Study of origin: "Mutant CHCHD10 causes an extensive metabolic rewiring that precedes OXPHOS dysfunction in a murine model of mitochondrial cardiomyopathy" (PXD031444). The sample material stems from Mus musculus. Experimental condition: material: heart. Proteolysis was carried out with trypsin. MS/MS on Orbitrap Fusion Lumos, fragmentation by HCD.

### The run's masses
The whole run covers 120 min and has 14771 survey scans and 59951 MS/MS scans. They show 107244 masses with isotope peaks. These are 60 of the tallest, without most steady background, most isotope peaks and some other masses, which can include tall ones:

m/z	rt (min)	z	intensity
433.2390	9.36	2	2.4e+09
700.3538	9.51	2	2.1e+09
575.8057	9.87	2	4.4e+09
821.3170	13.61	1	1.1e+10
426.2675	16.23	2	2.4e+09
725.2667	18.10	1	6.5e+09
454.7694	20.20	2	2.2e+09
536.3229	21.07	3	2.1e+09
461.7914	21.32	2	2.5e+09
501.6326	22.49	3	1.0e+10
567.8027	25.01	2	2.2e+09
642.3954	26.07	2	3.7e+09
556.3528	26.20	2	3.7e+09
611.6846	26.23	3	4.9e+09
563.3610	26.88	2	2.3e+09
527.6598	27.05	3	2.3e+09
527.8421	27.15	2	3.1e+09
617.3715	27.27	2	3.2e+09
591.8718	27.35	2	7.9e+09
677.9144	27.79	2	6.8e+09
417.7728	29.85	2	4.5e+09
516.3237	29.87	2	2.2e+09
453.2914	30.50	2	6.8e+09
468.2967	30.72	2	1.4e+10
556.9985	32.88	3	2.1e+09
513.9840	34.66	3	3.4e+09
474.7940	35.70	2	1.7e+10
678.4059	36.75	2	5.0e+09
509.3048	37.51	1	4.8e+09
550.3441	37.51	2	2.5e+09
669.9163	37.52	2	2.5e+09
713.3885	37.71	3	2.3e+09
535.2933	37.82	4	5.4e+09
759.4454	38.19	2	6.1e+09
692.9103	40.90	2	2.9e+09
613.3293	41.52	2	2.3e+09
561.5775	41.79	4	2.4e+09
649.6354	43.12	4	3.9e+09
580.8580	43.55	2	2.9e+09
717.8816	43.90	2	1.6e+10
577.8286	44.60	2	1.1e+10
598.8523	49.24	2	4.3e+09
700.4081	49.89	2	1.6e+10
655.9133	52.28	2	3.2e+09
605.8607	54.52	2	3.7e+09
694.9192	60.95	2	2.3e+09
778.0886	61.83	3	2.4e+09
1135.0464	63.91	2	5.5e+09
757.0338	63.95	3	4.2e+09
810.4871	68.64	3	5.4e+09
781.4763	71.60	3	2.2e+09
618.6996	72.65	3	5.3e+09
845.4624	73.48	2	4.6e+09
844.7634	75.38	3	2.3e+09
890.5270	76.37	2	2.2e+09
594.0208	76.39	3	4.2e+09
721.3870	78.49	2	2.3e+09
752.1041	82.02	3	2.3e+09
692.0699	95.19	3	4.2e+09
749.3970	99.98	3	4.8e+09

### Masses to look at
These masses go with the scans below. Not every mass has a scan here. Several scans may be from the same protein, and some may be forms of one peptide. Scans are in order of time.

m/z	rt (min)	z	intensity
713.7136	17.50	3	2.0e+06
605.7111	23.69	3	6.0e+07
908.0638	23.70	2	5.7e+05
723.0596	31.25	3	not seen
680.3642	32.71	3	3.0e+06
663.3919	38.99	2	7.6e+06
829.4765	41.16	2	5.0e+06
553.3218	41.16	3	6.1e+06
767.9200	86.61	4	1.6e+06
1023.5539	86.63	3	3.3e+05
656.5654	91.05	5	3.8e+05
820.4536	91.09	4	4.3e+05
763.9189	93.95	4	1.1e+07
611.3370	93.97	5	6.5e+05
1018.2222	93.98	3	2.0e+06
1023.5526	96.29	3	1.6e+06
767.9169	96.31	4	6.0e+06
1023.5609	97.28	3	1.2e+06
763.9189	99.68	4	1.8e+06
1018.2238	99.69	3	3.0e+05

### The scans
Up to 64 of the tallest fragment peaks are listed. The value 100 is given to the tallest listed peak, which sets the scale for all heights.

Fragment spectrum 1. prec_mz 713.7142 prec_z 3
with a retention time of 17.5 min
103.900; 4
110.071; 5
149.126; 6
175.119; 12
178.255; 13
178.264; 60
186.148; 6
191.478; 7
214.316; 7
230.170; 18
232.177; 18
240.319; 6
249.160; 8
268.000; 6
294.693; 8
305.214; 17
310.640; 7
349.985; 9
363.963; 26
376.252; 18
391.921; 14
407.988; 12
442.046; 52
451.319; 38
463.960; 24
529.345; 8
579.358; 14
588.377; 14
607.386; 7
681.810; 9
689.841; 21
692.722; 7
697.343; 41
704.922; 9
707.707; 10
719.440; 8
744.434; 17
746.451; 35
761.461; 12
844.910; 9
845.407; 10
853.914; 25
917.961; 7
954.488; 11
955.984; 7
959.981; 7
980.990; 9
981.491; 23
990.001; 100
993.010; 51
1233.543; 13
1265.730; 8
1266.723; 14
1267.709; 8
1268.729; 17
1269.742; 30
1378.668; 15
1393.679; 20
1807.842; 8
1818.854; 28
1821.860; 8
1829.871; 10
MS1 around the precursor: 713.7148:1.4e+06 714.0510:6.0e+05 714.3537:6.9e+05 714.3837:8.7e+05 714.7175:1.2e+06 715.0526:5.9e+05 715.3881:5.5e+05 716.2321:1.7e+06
Leading candidate: (tmtpro)-ATQRPPYC(cam)DGTHK(tmtpro)
How sure: probable
Protein: CDGSH iron-sulfur domain-containing protein 3, mitochondrial (Cisd3, B1AR13)
Marked peaks:
| m/z | ion |
|---|---|
| 451.319 | y1 +K(tmtpro) |
| 588.377 | y2 +H |
| 294.693 | y2^2 |
| 746.451 | y4 +GT |
| 1378.668 | y9 |
| 689.841 | y9^2 |
| 376.252 | b1 +(tmtpro)-A |
| 761.461 | b4 +TQR |
| 1393.679 | b9 |
| 697.343 | b9^2 |
| 844.910 | b12^2 +GTH |
| 744.434 | b4-NH3 |
| 707.707 | precursor-H2O^3 |
| 110.071 | imm(H) |
| 305.214 | tag ion |
| 845.407 | b12^2 iso1 |

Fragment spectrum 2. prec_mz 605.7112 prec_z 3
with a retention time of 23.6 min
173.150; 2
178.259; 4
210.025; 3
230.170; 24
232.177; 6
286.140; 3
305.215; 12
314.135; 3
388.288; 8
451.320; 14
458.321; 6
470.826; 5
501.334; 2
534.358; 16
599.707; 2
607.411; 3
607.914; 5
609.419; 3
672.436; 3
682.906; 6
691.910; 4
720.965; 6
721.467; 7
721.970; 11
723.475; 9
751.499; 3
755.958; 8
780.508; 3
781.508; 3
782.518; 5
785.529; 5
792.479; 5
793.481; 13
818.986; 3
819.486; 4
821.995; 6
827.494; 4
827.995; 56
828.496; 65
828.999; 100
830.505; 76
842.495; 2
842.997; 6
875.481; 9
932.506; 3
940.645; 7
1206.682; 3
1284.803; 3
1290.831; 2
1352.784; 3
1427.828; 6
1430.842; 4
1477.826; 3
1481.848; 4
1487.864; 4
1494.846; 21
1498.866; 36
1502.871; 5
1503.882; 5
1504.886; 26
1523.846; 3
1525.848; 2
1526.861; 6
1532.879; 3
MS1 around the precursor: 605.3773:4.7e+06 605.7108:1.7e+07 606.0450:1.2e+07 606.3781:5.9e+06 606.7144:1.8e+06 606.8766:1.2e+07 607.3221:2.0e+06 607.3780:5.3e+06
Leading candidate: (ac)-GDVEK(tmtpro)GK(tmtpro)K(tmtpro)
How sure: probable
Protein: Cytochrome c, somatic (Cycs, P62897)
Marked peaks:
| m/z | ion |
|---|---|
| 451.320 | y1 +K(tmtpro) |
| 940.645 | y3 +GK(tmtpro) |
| 470.826 | y3^2 |
| 751.499 | y5^2 +EK(tmtpro) |
| 501.334 | y5^3 |
| 534.358 | y6^3 +V |
| 314.135 | b3 +(ac)-GDV |
| 875.481 | b5 +EK(tmtpro) |
| 932.506 | b6 +G |
| 682.906 | b7^2 +K(tmtpro) |
| 286.140 | a3 |
| 599.707 | precursor-H2O^3 |
| 305.215 | tag ion |

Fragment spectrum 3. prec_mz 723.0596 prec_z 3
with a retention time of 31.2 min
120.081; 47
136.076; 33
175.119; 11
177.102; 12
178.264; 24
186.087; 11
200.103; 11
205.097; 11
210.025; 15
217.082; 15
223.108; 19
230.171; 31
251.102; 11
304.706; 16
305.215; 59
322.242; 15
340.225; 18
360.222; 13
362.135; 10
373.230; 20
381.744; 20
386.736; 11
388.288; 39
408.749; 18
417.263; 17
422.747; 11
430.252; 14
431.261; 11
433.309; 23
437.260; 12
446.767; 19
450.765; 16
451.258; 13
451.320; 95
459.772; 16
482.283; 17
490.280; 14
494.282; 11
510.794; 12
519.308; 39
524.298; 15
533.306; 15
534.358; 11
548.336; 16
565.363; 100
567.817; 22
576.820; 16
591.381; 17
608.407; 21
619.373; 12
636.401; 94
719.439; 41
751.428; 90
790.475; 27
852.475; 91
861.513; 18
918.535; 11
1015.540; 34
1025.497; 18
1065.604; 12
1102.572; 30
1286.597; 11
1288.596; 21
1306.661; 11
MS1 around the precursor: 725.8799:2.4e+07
Leading candidate: K(tmtpro)TGQAAGFSYTDANK(tmtpro)
How sure: uncertain
Alternatives: (tmtpro)-KTGQAAGFSYTDANK(tmtpro) - outside chance
The peaks do not settle the modification site.
Protein: Cytochrome c, somatic (Cycs, P62897)
Marked peaks (first sequence):
| m/z | ion |
|---|---|
| 451.320 | y1 +K(tmtpro) |
| 565.363 | y2 +N |
| 636.401 | y3 +A |
| 751.428 | y4 +D |
| 852.475 | y5 +T |
| 1015.540 | y6 +Y |
| 1102.572 | y7 +S |
| 1306.661 | y9 +GF |
| 534.358 | b2 +K(tmtpro)T |
| 591.381 | b3 +G |
| 719.439 | b4 +Q |
| 360.222 | b4^2 |
| 790.475 | b5 +A |
| 861.513 | b6 +A |
| 431.261 | b6^2 |
| 918.535 | b7 +G |
| 459.772 | b7^2 |
| 1065.604 | b8 +F |
| 533.306 | b8^2 |
| 576.820 | b9^2 +S |
| 433.309 | y1-H2O |
| 548.336 | y2-NH3 |
| 619.373 | y3-NH3 |
| 386.736 | b5-H2O^2 |
| 422.747 | b6-NH3^2 |
| 450.765 | b7-H2O^2 |
| 451.258 | b7-NH3^2 |
| 524.298 | b8-H2O^2 |
| 567.817 | b9-H2O^2 |
| 177.102 | int(GF-CO) |
| 186.087 | int(GQ) |
| 200.103 | int(QA) |
| 205.097 | int(GF) |
| 217.082 | int(TD) |
| 223.108 | int(SY-CO) |
| 251.102 | int(SY) |
| 120.081 | imm(F) |
| 136.076 | imm(Y) |
| 305.215 | tag ion |

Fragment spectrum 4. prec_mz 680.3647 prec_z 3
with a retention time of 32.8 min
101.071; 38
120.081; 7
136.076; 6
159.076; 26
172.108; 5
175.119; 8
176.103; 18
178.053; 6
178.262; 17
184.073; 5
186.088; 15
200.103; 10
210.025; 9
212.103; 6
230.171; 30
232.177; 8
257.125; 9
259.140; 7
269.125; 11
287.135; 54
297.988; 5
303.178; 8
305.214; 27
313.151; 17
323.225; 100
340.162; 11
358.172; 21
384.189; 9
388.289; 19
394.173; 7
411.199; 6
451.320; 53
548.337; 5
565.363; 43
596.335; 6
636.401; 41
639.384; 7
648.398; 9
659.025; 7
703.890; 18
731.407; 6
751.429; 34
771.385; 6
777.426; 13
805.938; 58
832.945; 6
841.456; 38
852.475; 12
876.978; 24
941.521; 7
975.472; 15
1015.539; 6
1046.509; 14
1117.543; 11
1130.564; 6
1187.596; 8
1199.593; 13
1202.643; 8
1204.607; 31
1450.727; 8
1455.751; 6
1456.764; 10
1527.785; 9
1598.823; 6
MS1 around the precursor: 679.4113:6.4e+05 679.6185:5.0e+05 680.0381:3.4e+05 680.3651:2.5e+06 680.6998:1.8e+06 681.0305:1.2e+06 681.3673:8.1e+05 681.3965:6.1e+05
Leading candidate: (tmtpro)-TGQAAGFSYTDANK(tmtpro)
How sure: probable
Protein: Cytochrome c, somatic (Cycs, P62897)
Marked peaks:
| m/z | ion |
|---|---|
| 451.320 | y1 +K(tmtpro) |
| 565.363 | y2 +N |
| 636.401 | y3 +A |
| 751.429 | y4 +D |
| 852.475 | y5 +T |
| 1015.539 | y6 +Y |
| 1187.596 | b9 |
| 548.337 | y2-NH3 |
| 200.103 | int(AAG) |
| 257.125 | int(GQA) |
| 101.071 | imm(Q) |
| 120.081 | imm(F) |
| 136.076 | imm(Y) |
| 305.214 | tag ion |

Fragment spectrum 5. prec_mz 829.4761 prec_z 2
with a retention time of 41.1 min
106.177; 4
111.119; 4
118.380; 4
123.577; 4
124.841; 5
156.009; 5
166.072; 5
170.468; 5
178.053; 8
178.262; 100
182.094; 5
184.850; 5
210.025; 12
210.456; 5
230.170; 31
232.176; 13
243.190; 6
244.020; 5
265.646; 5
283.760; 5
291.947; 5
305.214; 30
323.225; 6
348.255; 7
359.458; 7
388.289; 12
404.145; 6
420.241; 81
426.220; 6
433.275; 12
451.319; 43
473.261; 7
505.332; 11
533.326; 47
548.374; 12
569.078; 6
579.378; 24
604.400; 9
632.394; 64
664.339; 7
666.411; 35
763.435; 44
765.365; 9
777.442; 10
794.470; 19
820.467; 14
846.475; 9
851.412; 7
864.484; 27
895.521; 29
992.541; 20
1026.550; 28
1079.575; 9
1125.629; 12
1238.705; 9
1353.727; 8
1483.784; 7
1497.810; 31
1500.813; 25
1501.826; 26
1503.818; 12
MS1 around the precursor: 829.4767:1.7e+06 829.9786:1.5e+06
Leading candidate: (tmtpro)-DIVMTQSQK(tmtpro)
How sure: secure
Protein: Immunoglobulin kappa variable 6-13 (Igkv6-13, A0A0G2JGY3)
Marked peaks:
| m/z | ion |
|---|---|
| 451.319 | y1 +K(tmtpro) |
| 579.378 | y2 +Q |
| 666.411 | y3 +S |
| 794.470 | y4 +Q |
| 895.521 | y5 +T |
| 1026.550 | y6 +M |
| 1125.629 | y7 +V |
| 1238.705 | y8 +I |
| 420.241 | b1 +(tmtpro)-D |
| 533.326 | b2 +I |
| 632.394 | b3 +V |
| 763.435 | b4 +M |
| 864.484 | b5 +T |
| 992.541 | b6 +Q |
| 1079.575 | b7 +S |
| 777.442 | y4-NH3 |
| 846.475 | b5-H2O |
| 505.332 | a2 |
| 604.400 | a3 |
| 820.467 | precursor-H2O^2 |
| 305.214 | tag ion |

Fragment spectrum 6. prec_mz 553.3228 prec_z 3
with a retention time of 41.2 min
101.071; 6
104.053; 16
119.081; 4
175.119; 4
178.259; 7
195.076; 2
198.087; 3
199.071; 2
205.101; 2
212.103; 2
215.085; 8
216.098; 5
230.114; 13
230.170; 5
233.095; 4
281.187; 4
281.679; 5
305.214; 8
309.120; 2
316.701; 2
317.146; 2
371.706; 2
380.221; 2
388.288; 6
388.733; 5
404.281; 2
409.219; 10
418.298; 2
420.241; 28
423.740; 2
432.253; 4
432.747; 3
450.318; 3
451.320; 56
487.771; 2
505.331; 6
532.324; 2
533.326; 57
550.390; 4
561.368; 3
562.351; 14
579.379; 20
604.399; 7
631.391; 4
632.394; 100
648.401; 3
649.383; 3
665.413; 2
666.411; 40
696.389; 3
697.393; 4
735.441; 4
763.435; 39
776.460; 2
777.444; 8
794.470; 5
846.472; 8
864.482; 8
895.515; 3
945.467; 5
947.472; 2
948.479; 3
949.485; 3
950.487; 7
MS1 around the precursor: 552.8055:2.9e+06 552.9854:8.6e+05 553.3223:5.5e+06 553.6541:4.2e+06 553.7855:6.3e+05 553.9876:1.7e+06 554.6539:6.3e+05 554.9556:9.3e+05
The same neutral mass as scan 5, at another charge and at about the same time. Shared peaks include that scan's b3, b4, b5, y1, y2, y3, y4 and y5.
Leading candidate: (tmtpro)-DIVMTQSQK(tmtpro)
How sure: secure
Protein: Immunoglobulin kappa variable 6-13 (Igkv6-13, A0A0G2JGY3)
Marked peaks:
| m/z | ion |
|---|---|
| 451.320 | y1 +K(tmtpro) |
| 579.379 | y2 +Q |
| 666.411 | y3 +S |
| 794.470 | y4 +Q |
| 895.515 | y5 +T |
| 420.241 | b1 +(tmtpro)-D |
| 533.326 | b2 +I |
| 632.394 | b3 +V |
| 763.435 | b4 +M |
| 864.482 | b5 +T |
| 561.368 | y2-H2O |
| 562.351 | y2-NH3 |
| 281.679 | y2-NH3^2 |
| 648.401 | y3-H2O |
| 649.383 | y3-NH3 |
| 776.460 | y4-H2O |
| 777.444 | y4-NH3 |
| 388.733 | y4-H2O^2 |
| 846.472 | b5-H2O |
| 505.331 | a2 |
| 604.399 | a3 |
| 735.441 | a4 |
| 198.087 | int(QS-H2O) |
| 205.101 | int(MT-CO) |
| 212.103 | int(TQ-H2O) |
| 215.085 | int(MT-H2O) |
| 216.098 | int(QS) |
| 230.114 | int(TQ) |
| 233.095 | int(MT) |
| 317.146 | int(TQS) |
| 101.071 | imm(Q) |
| 104.053 | imm(M) |
| 305.214 | tag ion |

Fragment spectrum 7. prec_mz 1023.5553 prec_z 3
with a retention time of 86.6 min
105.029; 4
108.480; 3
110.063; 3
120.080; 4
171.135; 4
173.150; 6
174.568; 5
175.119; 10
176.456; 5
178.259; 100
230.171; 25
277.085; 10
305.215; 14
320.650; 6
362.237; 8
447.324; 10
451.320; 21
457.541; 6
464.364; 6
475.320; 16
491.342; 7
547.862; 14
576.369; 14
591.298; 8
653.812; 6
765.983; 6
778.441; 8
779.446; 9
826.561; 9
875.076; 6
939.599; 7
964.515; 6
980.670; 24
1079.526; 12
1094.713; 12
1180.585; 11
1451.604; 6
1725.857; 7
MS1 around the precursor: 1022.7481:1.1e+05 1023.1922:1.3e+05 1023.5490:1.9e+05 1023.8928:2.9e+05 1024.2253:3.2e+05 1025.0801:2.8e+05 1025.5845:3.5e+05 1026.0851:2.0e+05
Leading candidate: (tmtpro)-GITW(ox)GEDTLM(ox)EYLENPK(tmtpro)K(tmtpro)
How sure: probable
Protein: Cytochrome c, somatic (Cycs, P62897)
Marked peaks:
| m/z | ion |
|---|---|
| 451.320 | y1 +K(tmtpro) |
| 980.670 | y3 +PK(tmtpro) |
| 1094.713 | y4 +N |
| 547.862 | y4^2 |
| 362.237 | b1 +(tmtpro)-G |
| 475.320 | b2 +I |
| 576.369 | b3 +T |
| 778.441 | b4 +W(ox) |
| 964.515 | b6 +GE |
| 1079.526 | b7 +D |
| 1180.585 | b8 +T |
| 447.324 | a2 |
| 305.215 | tag ion |

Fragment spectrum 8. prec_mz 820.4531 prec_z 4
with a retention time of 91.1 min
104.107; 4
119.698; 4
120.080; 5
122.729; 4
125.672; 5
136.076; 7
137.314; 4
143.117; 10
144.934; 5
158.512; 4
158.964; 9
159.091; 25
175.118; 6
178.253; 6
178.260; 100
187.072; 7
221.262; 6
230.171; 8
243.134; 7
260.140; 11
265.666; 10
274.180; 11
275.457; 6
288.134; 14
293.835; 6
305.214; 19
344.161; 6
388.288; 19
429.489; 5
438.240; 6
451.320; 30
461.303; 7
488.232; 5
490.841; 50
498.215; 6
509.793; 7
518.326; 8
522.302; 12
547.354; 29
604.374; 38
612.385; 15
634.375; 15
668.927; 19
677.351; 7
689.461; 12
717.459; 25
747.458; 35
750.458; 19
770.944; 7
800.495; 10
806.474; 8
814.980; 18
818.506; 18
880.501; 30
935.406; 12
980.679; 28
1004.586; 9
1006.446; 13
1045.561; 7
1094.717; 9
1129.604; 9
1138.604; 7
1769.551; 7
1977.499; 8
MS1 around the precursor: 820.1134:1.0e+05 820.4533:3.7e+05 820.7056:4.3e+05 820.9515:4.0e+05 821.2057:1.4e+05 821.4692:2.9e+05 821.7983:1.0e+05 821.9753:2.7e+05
Compared with scan 7, the neutral mass is about 210.14 Da heavier. Recurring here: that scan's y1, y3 and y4.
Leading candidate: NK(tmtpro)GITWGEDTLMEYLENPK(tmtpro)K(tmtpro)
How sure: secure
Protein: Cytochrome c, somatic (Cycs, P62897)
Marked peaks:
| m/z | ion |
|---|---|
| 451.320 | y1 +K(tmtpro) |
| 980.679 | y3 +PK(tmtpro) |
| 490.841 | y3^2 |
| 1094.717 | y4 +N |
| 612.385 | y5^2 +E |
| 668.927 | y6^2 +L |
| 750.458 | y7^2 +Y |
| 814.980 | y8^2 +E |
| 880.501 | y9^2 +M |
| 547.354 | b2 +NK(tmtpro) |
| 274.180 | b2^2 |
| 604.374 | b3 +G |
| 717.459 | b4 +I |
| 818.506 | b5 +T |
| 1004.586 | b6 +W |
| 806.474 | y8-NH3^2 |
| 1129.604 | y14-NH3^2 |
| 265.666 | b2-NH3^2 |
| 800.495 | b5-H2O |
| 522.302 | b7-H2O^2 |
| 689.461 | a4 |
| 187.072 | int(GE) |
| 243.134 | int(LE) |
| 260.140 | int(TW-CO) |
| 288.134 | int(TW) |
| 136.076 | imm(Y) |
| 159.091 | imm(W) |
| 305.214 | tag ion |

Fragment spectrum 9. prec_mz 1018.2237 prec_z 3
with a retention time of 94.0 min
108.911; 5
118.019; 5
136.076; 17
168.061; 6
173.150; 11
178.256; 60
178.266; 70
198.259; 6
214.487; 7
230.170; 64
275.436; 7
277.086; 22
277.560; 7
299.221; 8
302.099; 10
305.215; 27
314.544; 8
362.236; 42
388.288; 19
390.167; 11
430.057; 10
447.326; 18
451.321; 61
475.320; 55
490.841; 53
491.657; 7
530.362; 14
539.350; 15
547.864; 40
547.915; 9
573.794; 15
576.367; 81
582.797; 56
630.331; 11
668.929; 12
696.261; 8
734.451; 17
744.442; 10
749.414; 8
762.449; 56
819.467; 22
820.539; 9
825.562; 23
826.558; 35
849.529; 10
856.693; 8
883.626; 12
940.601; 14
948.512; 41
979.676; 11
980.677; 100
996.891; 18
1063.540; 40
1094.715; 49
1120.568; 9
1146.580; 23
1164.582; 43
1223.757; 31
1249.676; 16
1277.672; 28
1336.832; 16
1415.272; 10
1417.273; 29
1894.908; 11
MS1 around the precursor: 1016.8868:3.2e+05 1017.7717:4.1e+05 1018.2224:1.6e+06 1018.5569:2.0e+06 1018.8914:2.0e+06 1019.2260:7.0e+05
Relative to scan 7, this peptide measures about 15.99 Da lighter. Recurring here: that scan's b1, b2, b3, y1, y3, y4 and y4^2. Shifted by that mass: that scan's b4 to 762.449, b6 to 948.512, b7 to 1063.540, b8 to 1164.582.
Leading candidate: (tmtpro)-GITWGEDTLM(ox)EYLENPK(tmtpro)K(tmtpro)
How sure: secure
Protein: Cytochrome c, somatic (Cycs, P62897)
Marked peaks:
| m/z | ion |
|---|---|
| 451.321 | y1 +K(tmtpro) |
| 883.626 | y2 +K(tmtpro) |
| 980.677 | y3 +P |
| 490.841 | y3^2 |
| 1094.715 | y4 +N |
| 547.864 | y4^2 |
| 1223.757 | y5 +E |
| 1336.832 | y6 +L |
| 668.929 | y6^2 |
| 362.236 | b1 +(tmtpro)-G |
| 475.320 | b2 +I |
| 576.367 | b3 +T |
| 762.449 | b4 +W |
| 819.467 | b5 +G |
| 948.512 | b6 +E |
| 1063.540 | b7 +D |
| 1164.582 | b8 +T |
| 1277.672 | b9 +L |
| 539.350 | y4-NH3^2 |
| 744.442 | b4-H2O |
| 1146.580 | b8-H2O |
| 447.326 | a2 |
| 734.451 | a4 |
| 1249.676 | a9 |
| 996.891 | precursor-CH4SO^3 |
| 277.086 | int(M(ox)E) |
| 302.099 | int(GED) |
| 390.167 | int(LM(ox)E) |
| 530.362 | int(PK(tmtpro)) |
| 136.076 | imm(Y) |
| 305.215 | tag ion |

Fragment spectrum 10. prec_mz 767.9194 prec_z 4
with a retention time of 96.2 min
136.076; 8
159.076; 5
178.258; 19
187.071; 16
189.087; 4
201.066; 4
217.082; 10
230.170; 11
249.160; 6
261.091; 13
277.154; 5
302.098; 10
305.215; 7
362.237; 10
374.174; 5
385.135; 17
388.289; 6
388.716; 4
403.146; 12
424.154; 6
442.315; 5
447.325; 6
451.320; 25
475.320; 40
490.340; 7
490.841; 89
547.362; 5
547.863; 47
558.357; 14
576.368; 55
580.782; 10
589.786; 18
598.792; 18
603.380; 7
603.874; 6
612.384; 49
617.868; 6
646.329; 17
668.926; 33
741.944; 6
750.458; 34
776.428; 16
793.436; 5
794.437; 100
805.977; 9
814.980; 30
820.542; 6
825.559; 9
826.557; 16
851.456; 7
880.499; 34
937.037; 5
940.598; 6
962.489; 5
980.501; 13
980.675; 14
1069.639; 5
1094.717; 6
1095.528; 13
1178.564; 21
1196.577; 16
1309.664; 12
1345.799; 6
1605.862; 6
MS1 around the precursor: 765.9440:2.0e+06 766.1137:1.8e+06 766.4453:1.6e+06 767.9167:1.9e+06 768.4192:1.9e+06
The same neutral mass as scan 7, in a different charge state, but 10 min later. A modification may sit on another residue here, which would move the fragments between the two sites. The peaks in common include that scan's b1, b2, b3, y1, y3, y4 and y4^2.
Leading candidate: (tmtpro)-GITW(diox)GEDTLMEYLENPK(tmtpro)K(tmtpro)
How sure: probable
Protein: Cytochrome c, somatic (Cycs, P62897)
Marked peaks:
| m/z | ion |
|---|---|
| 451.320 | y1 +K(tmtpro) |
| 442.315 | y2^2 +K(tmtpro) |
| 980.675 | y3 +P |
| 490.841 | y3^2 |
| 1094.717 | y4 +N |
| 547.863 | y4^2 |
| 612.384 | y5^2 +E |
| 668.926 | y6^2 +L |
| 750.458 | y7^2 +Y |
| 814.980 | y8^2 +E |
| 880.499 | y9^2 +M |
| 937.037 | y10^2 +L |
| 362.237 | b1 +(tmtpro)-G |
| 475.320 | b2 +I |
| 576.368 | b3 +T |
| 794.437 | b4 +W(diox) |
| 851.456 | b5 +G |
| 980.501 | b6 +E |
| 1095.528 | b7 +D |
| 1196.577 | b8 +T |
| 1309.664 | b9 +L |
| 603.380 | y5-H2O^2 |
| 603.874 | y5-NH3^2 |
| 741.944 | y7-NH3^2 |
| 805.977 | y8-H2O^2 |
| 558.357 | b3-H2O |
| 776.428 | b4-H2O |
| 962.489 | b6-H2O |
| 1178.564 | b8-H2O |
| 447.325 | a2 |
| 159.076 | int(GE-CO) |
| 187.071 | int(GE) |
| 189.087 | int(DT-CO) |
| 217.082 | int(DT) |
| 249.160 | int(YL-CO) |
| 261.091 | int(ME) |
| 277.154 | int(YL) |
| 302.098 | int(GED) |
| 374.174 | int(LME) |
| 403.146 | int(GEDT) |
| 424.154 | int(MEY) |
| 136.076 | imm(Y) |
| 305.215 | tag ion |

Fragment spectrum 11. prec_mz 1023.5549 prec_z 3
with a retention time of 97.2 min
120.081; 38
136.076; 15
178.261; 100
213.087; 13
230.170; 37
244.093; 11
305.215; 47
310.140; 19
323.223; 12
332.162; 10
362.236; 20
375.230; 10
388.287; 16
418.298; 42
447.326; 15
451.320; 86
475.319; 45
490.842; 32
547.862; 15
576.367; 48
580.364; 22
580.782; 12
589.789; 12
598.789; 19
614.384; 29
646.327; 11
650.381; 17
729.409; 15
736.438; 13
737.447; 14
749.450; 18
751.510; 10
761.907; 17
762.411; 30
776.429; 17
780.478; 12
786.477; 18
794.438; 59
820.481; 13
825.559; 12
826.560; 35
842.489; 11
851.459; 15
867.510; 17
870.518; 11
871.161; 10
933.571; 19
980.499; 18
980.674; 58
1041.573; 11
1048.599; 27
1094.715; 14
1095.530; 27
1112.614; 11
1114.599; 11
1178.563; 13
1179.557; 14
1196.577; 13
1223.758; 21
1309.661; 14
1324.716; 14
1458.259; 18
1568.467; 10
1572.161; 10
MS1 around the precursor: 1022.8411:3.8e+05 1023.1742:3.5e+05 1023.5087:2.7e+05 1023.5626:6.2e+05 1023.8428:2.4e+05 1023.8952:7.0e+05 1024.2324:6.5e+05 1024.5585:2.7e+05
The same neutral mass as scan 10, at another charge. The peaks in common include that scan's b7, b8, b9, y1, y3, y3^2, y4 and y4^2.
Leading candidate: (tmtpro)-GITW(diox)GEDTLMEYLENPK(tmtpro)K(tmtpro)
How sure: probable
Protein: Cytochrome c, somatic (Cycs, P62897)
Marked peaks:
| m/z | ion |
|---|---|
| 451.320 | y1 +K(tmtpro) |
| 980.674 | y3 +PK(tmtpro) |
| 490.842 | y3^2 |
| 1094.715 | y4 +N |
| 547.862 | y4^2 |
| 1223.758 | y5 +E |
| 362.236 | b1 +(tmtpro)-G |
| 475.319 | b2 +I |
| 576.367 | b3 +T |
| 794.438 | b4 +W(diox) |
| 851.459 | b5 +G |
| 980.499 | b6 +E |
| 1095.530 | b7 +D |
| 1196.577 | b8 +T |
| 1309.661 | b9 +L |
| 776.429 | b4-H2O |
| 1178.563 | b8-H2O |
| 447.326 | a2 |
| 136.076 | imm(Y) |
| 305.215 | tag ion |
| 1179.557 | b8-H2O iso1 |

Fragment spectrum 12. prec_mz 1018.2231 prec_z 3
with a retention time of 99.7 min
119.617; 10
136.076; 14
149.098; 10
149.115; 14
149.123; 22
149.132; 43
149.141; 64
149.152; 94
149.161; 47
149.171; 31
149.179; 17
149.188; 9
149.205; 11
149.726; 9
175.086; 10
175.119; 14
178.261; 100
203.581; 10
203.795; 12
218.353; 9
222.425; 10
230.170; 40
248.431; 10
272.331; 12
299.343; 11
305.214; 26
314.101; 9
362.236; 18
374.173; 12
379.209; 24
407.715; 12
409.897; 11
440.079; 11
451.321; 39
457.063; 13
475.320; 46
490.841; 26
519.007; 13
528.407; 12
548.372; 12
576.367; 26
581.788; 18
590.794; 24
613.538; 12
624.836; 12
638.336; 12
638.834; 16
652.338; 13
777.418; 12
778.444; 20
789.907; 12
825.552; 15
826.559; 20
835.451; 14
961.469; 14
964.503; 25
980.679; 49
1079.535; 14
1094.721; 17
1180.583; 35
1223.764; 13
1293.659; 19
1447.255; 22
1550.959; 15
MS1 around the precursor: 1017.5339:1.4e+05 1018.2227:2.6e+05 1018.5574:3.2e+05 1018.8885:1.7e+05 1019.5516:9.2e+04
The same precursor as scan 9, but 6 min later. A modification may sit on another residue here, which would move the fragments between the two sites. The peaks in common include scan 9's b1, b2, b3, y1, y3, y3^2, y4 and y5.
Leading candidate: (tmtpro)-GITW(ox)GEDTLMEYLENPK(tmtpro)K(tmtpro)
How sure: probable
Protein: Cytochrome c, somatic (Cycs, P62897)
Marked peaks:
| m/z | ion |
|---|---|
| 451.321 | y1 +K(tmtpro) |
| 980.679 | y3 +PK(tmtpro) |
| 490.841 | y3^2 |
| 1094.721 | y4 +N |
| 1223.764 | y5 +E |
| 362.236 | b1 +(tmtpro)-G |
| 475.320 | b2 +I |
| 576.367 | b3 +T |
| 778.444 | b4 +W(ox) |
| 964.503 | b6 +GE |
| 1079.535 | b7 +D |
| 1180.583 | b8 +T |
| 1293.659 | b9 +L |
| 548.372 | a3 |
| 374.173 | int(LME) |
| 136.076 | imm(Y) |
| 305.214 | tag ion |

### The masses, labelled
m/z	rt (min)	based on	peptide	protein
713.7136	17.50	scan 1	(tmtpro)-ATQRPPYC(cam)DGTHK(tmtpro)	Cisd3
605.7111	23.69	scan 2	(ac)-GDVEK(tmtpro)GK(tmtpro)K(tmtpro)	Cycs
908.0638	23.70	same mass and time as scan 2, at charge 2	(ac)-GDVEK(tmtpro)GK(tmtpro)K(tmtpro)	Cycs
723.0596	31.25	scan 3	K(tmtpro)TGQAAGFSYTDANK(tmtpro) (site uncertain)	Cycs
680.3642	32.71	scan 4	(tmtpro)-TGQAAGFSYTDANK(tmtpro)	Cycs
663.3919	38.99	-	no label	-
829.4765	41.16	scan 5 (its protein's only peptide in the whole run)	(tmtpro)-DIVMTQSQK(tmtpro)	Igkv6-13 (rests on one peptide)
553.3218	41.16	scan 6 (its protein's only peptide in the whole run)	(tmtpro)-DIVMTQSQK(tmtpro)	Igkv6-13 (rests on one peptide)
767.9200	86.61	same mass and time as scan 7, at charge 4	(tmtpro)-GITW(ox)GEDTLM(ox)EYLENPK(tmtpro)K(tmtpro)	Cycs
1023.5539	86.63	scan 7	(tmtpro)-GITW(ox)GEDTLM(ox)EYLENPK(tmtpro)K(tmtpro)	Cycs
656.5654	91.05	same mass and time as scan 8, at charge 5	NK(tmtpro)GITWGEDTLMEYLENPK(tmtpro)K(tmtpro)	Cycs
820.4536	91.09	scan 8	NK(tmtpro)GITWGEDTLMEYLENPK(tmtpro)K(tmtpro)	Cycs
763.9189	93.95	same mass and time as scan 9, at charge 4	(tmtpro)-GITWGEDTLM(ox)EYLENPK(tmtpro)K(tmtpro)	Cycs
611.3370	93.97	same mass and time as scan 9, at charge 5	(tmtpro)-GITWGEDTLM(ox)EYLENPK(tmtpro)K(tmtpro)	Cycs
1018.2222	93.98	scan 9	(tmtpro)-GITWGEDTLM(ox)EYLENPK(tmtpro)K(tmtpro)	Cycs
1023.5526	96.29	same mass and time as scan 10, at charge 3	(tmtpro)-GITW(diox)GEDTLMEYLENPK(tmtpro)K(tmtpro)	Cycs
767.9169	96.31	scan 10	(tmtpro)-GITW(diox)GEDTLMEYLENPK(tmtpro)K(tmtpro)	Cycs
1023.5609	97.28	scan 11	(tmtpro)-GITW(diox)GEDTLMEYLENPK(tmtpro)K(tmtpro)	Cycs
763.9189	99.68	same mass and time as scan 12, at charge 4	(tmtpro)-GITW(ox)GEDTLMEYLENPK(tmtpro)K(tmtpro)	Cycs
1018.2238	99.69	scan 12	(tmtpro)-GITW(ox)GEDTLMEYLENPK(tmtpro)K(tmtpro)	Cycs

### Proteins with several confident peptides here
- Scans 2, 3, 4, 7, 8, 9, 10, 11 and 12: 5 peptides of Cytochrome c, somatic (Cycs, P62897). These scans cover residues 2-9 and 40-74 of its 105 residues.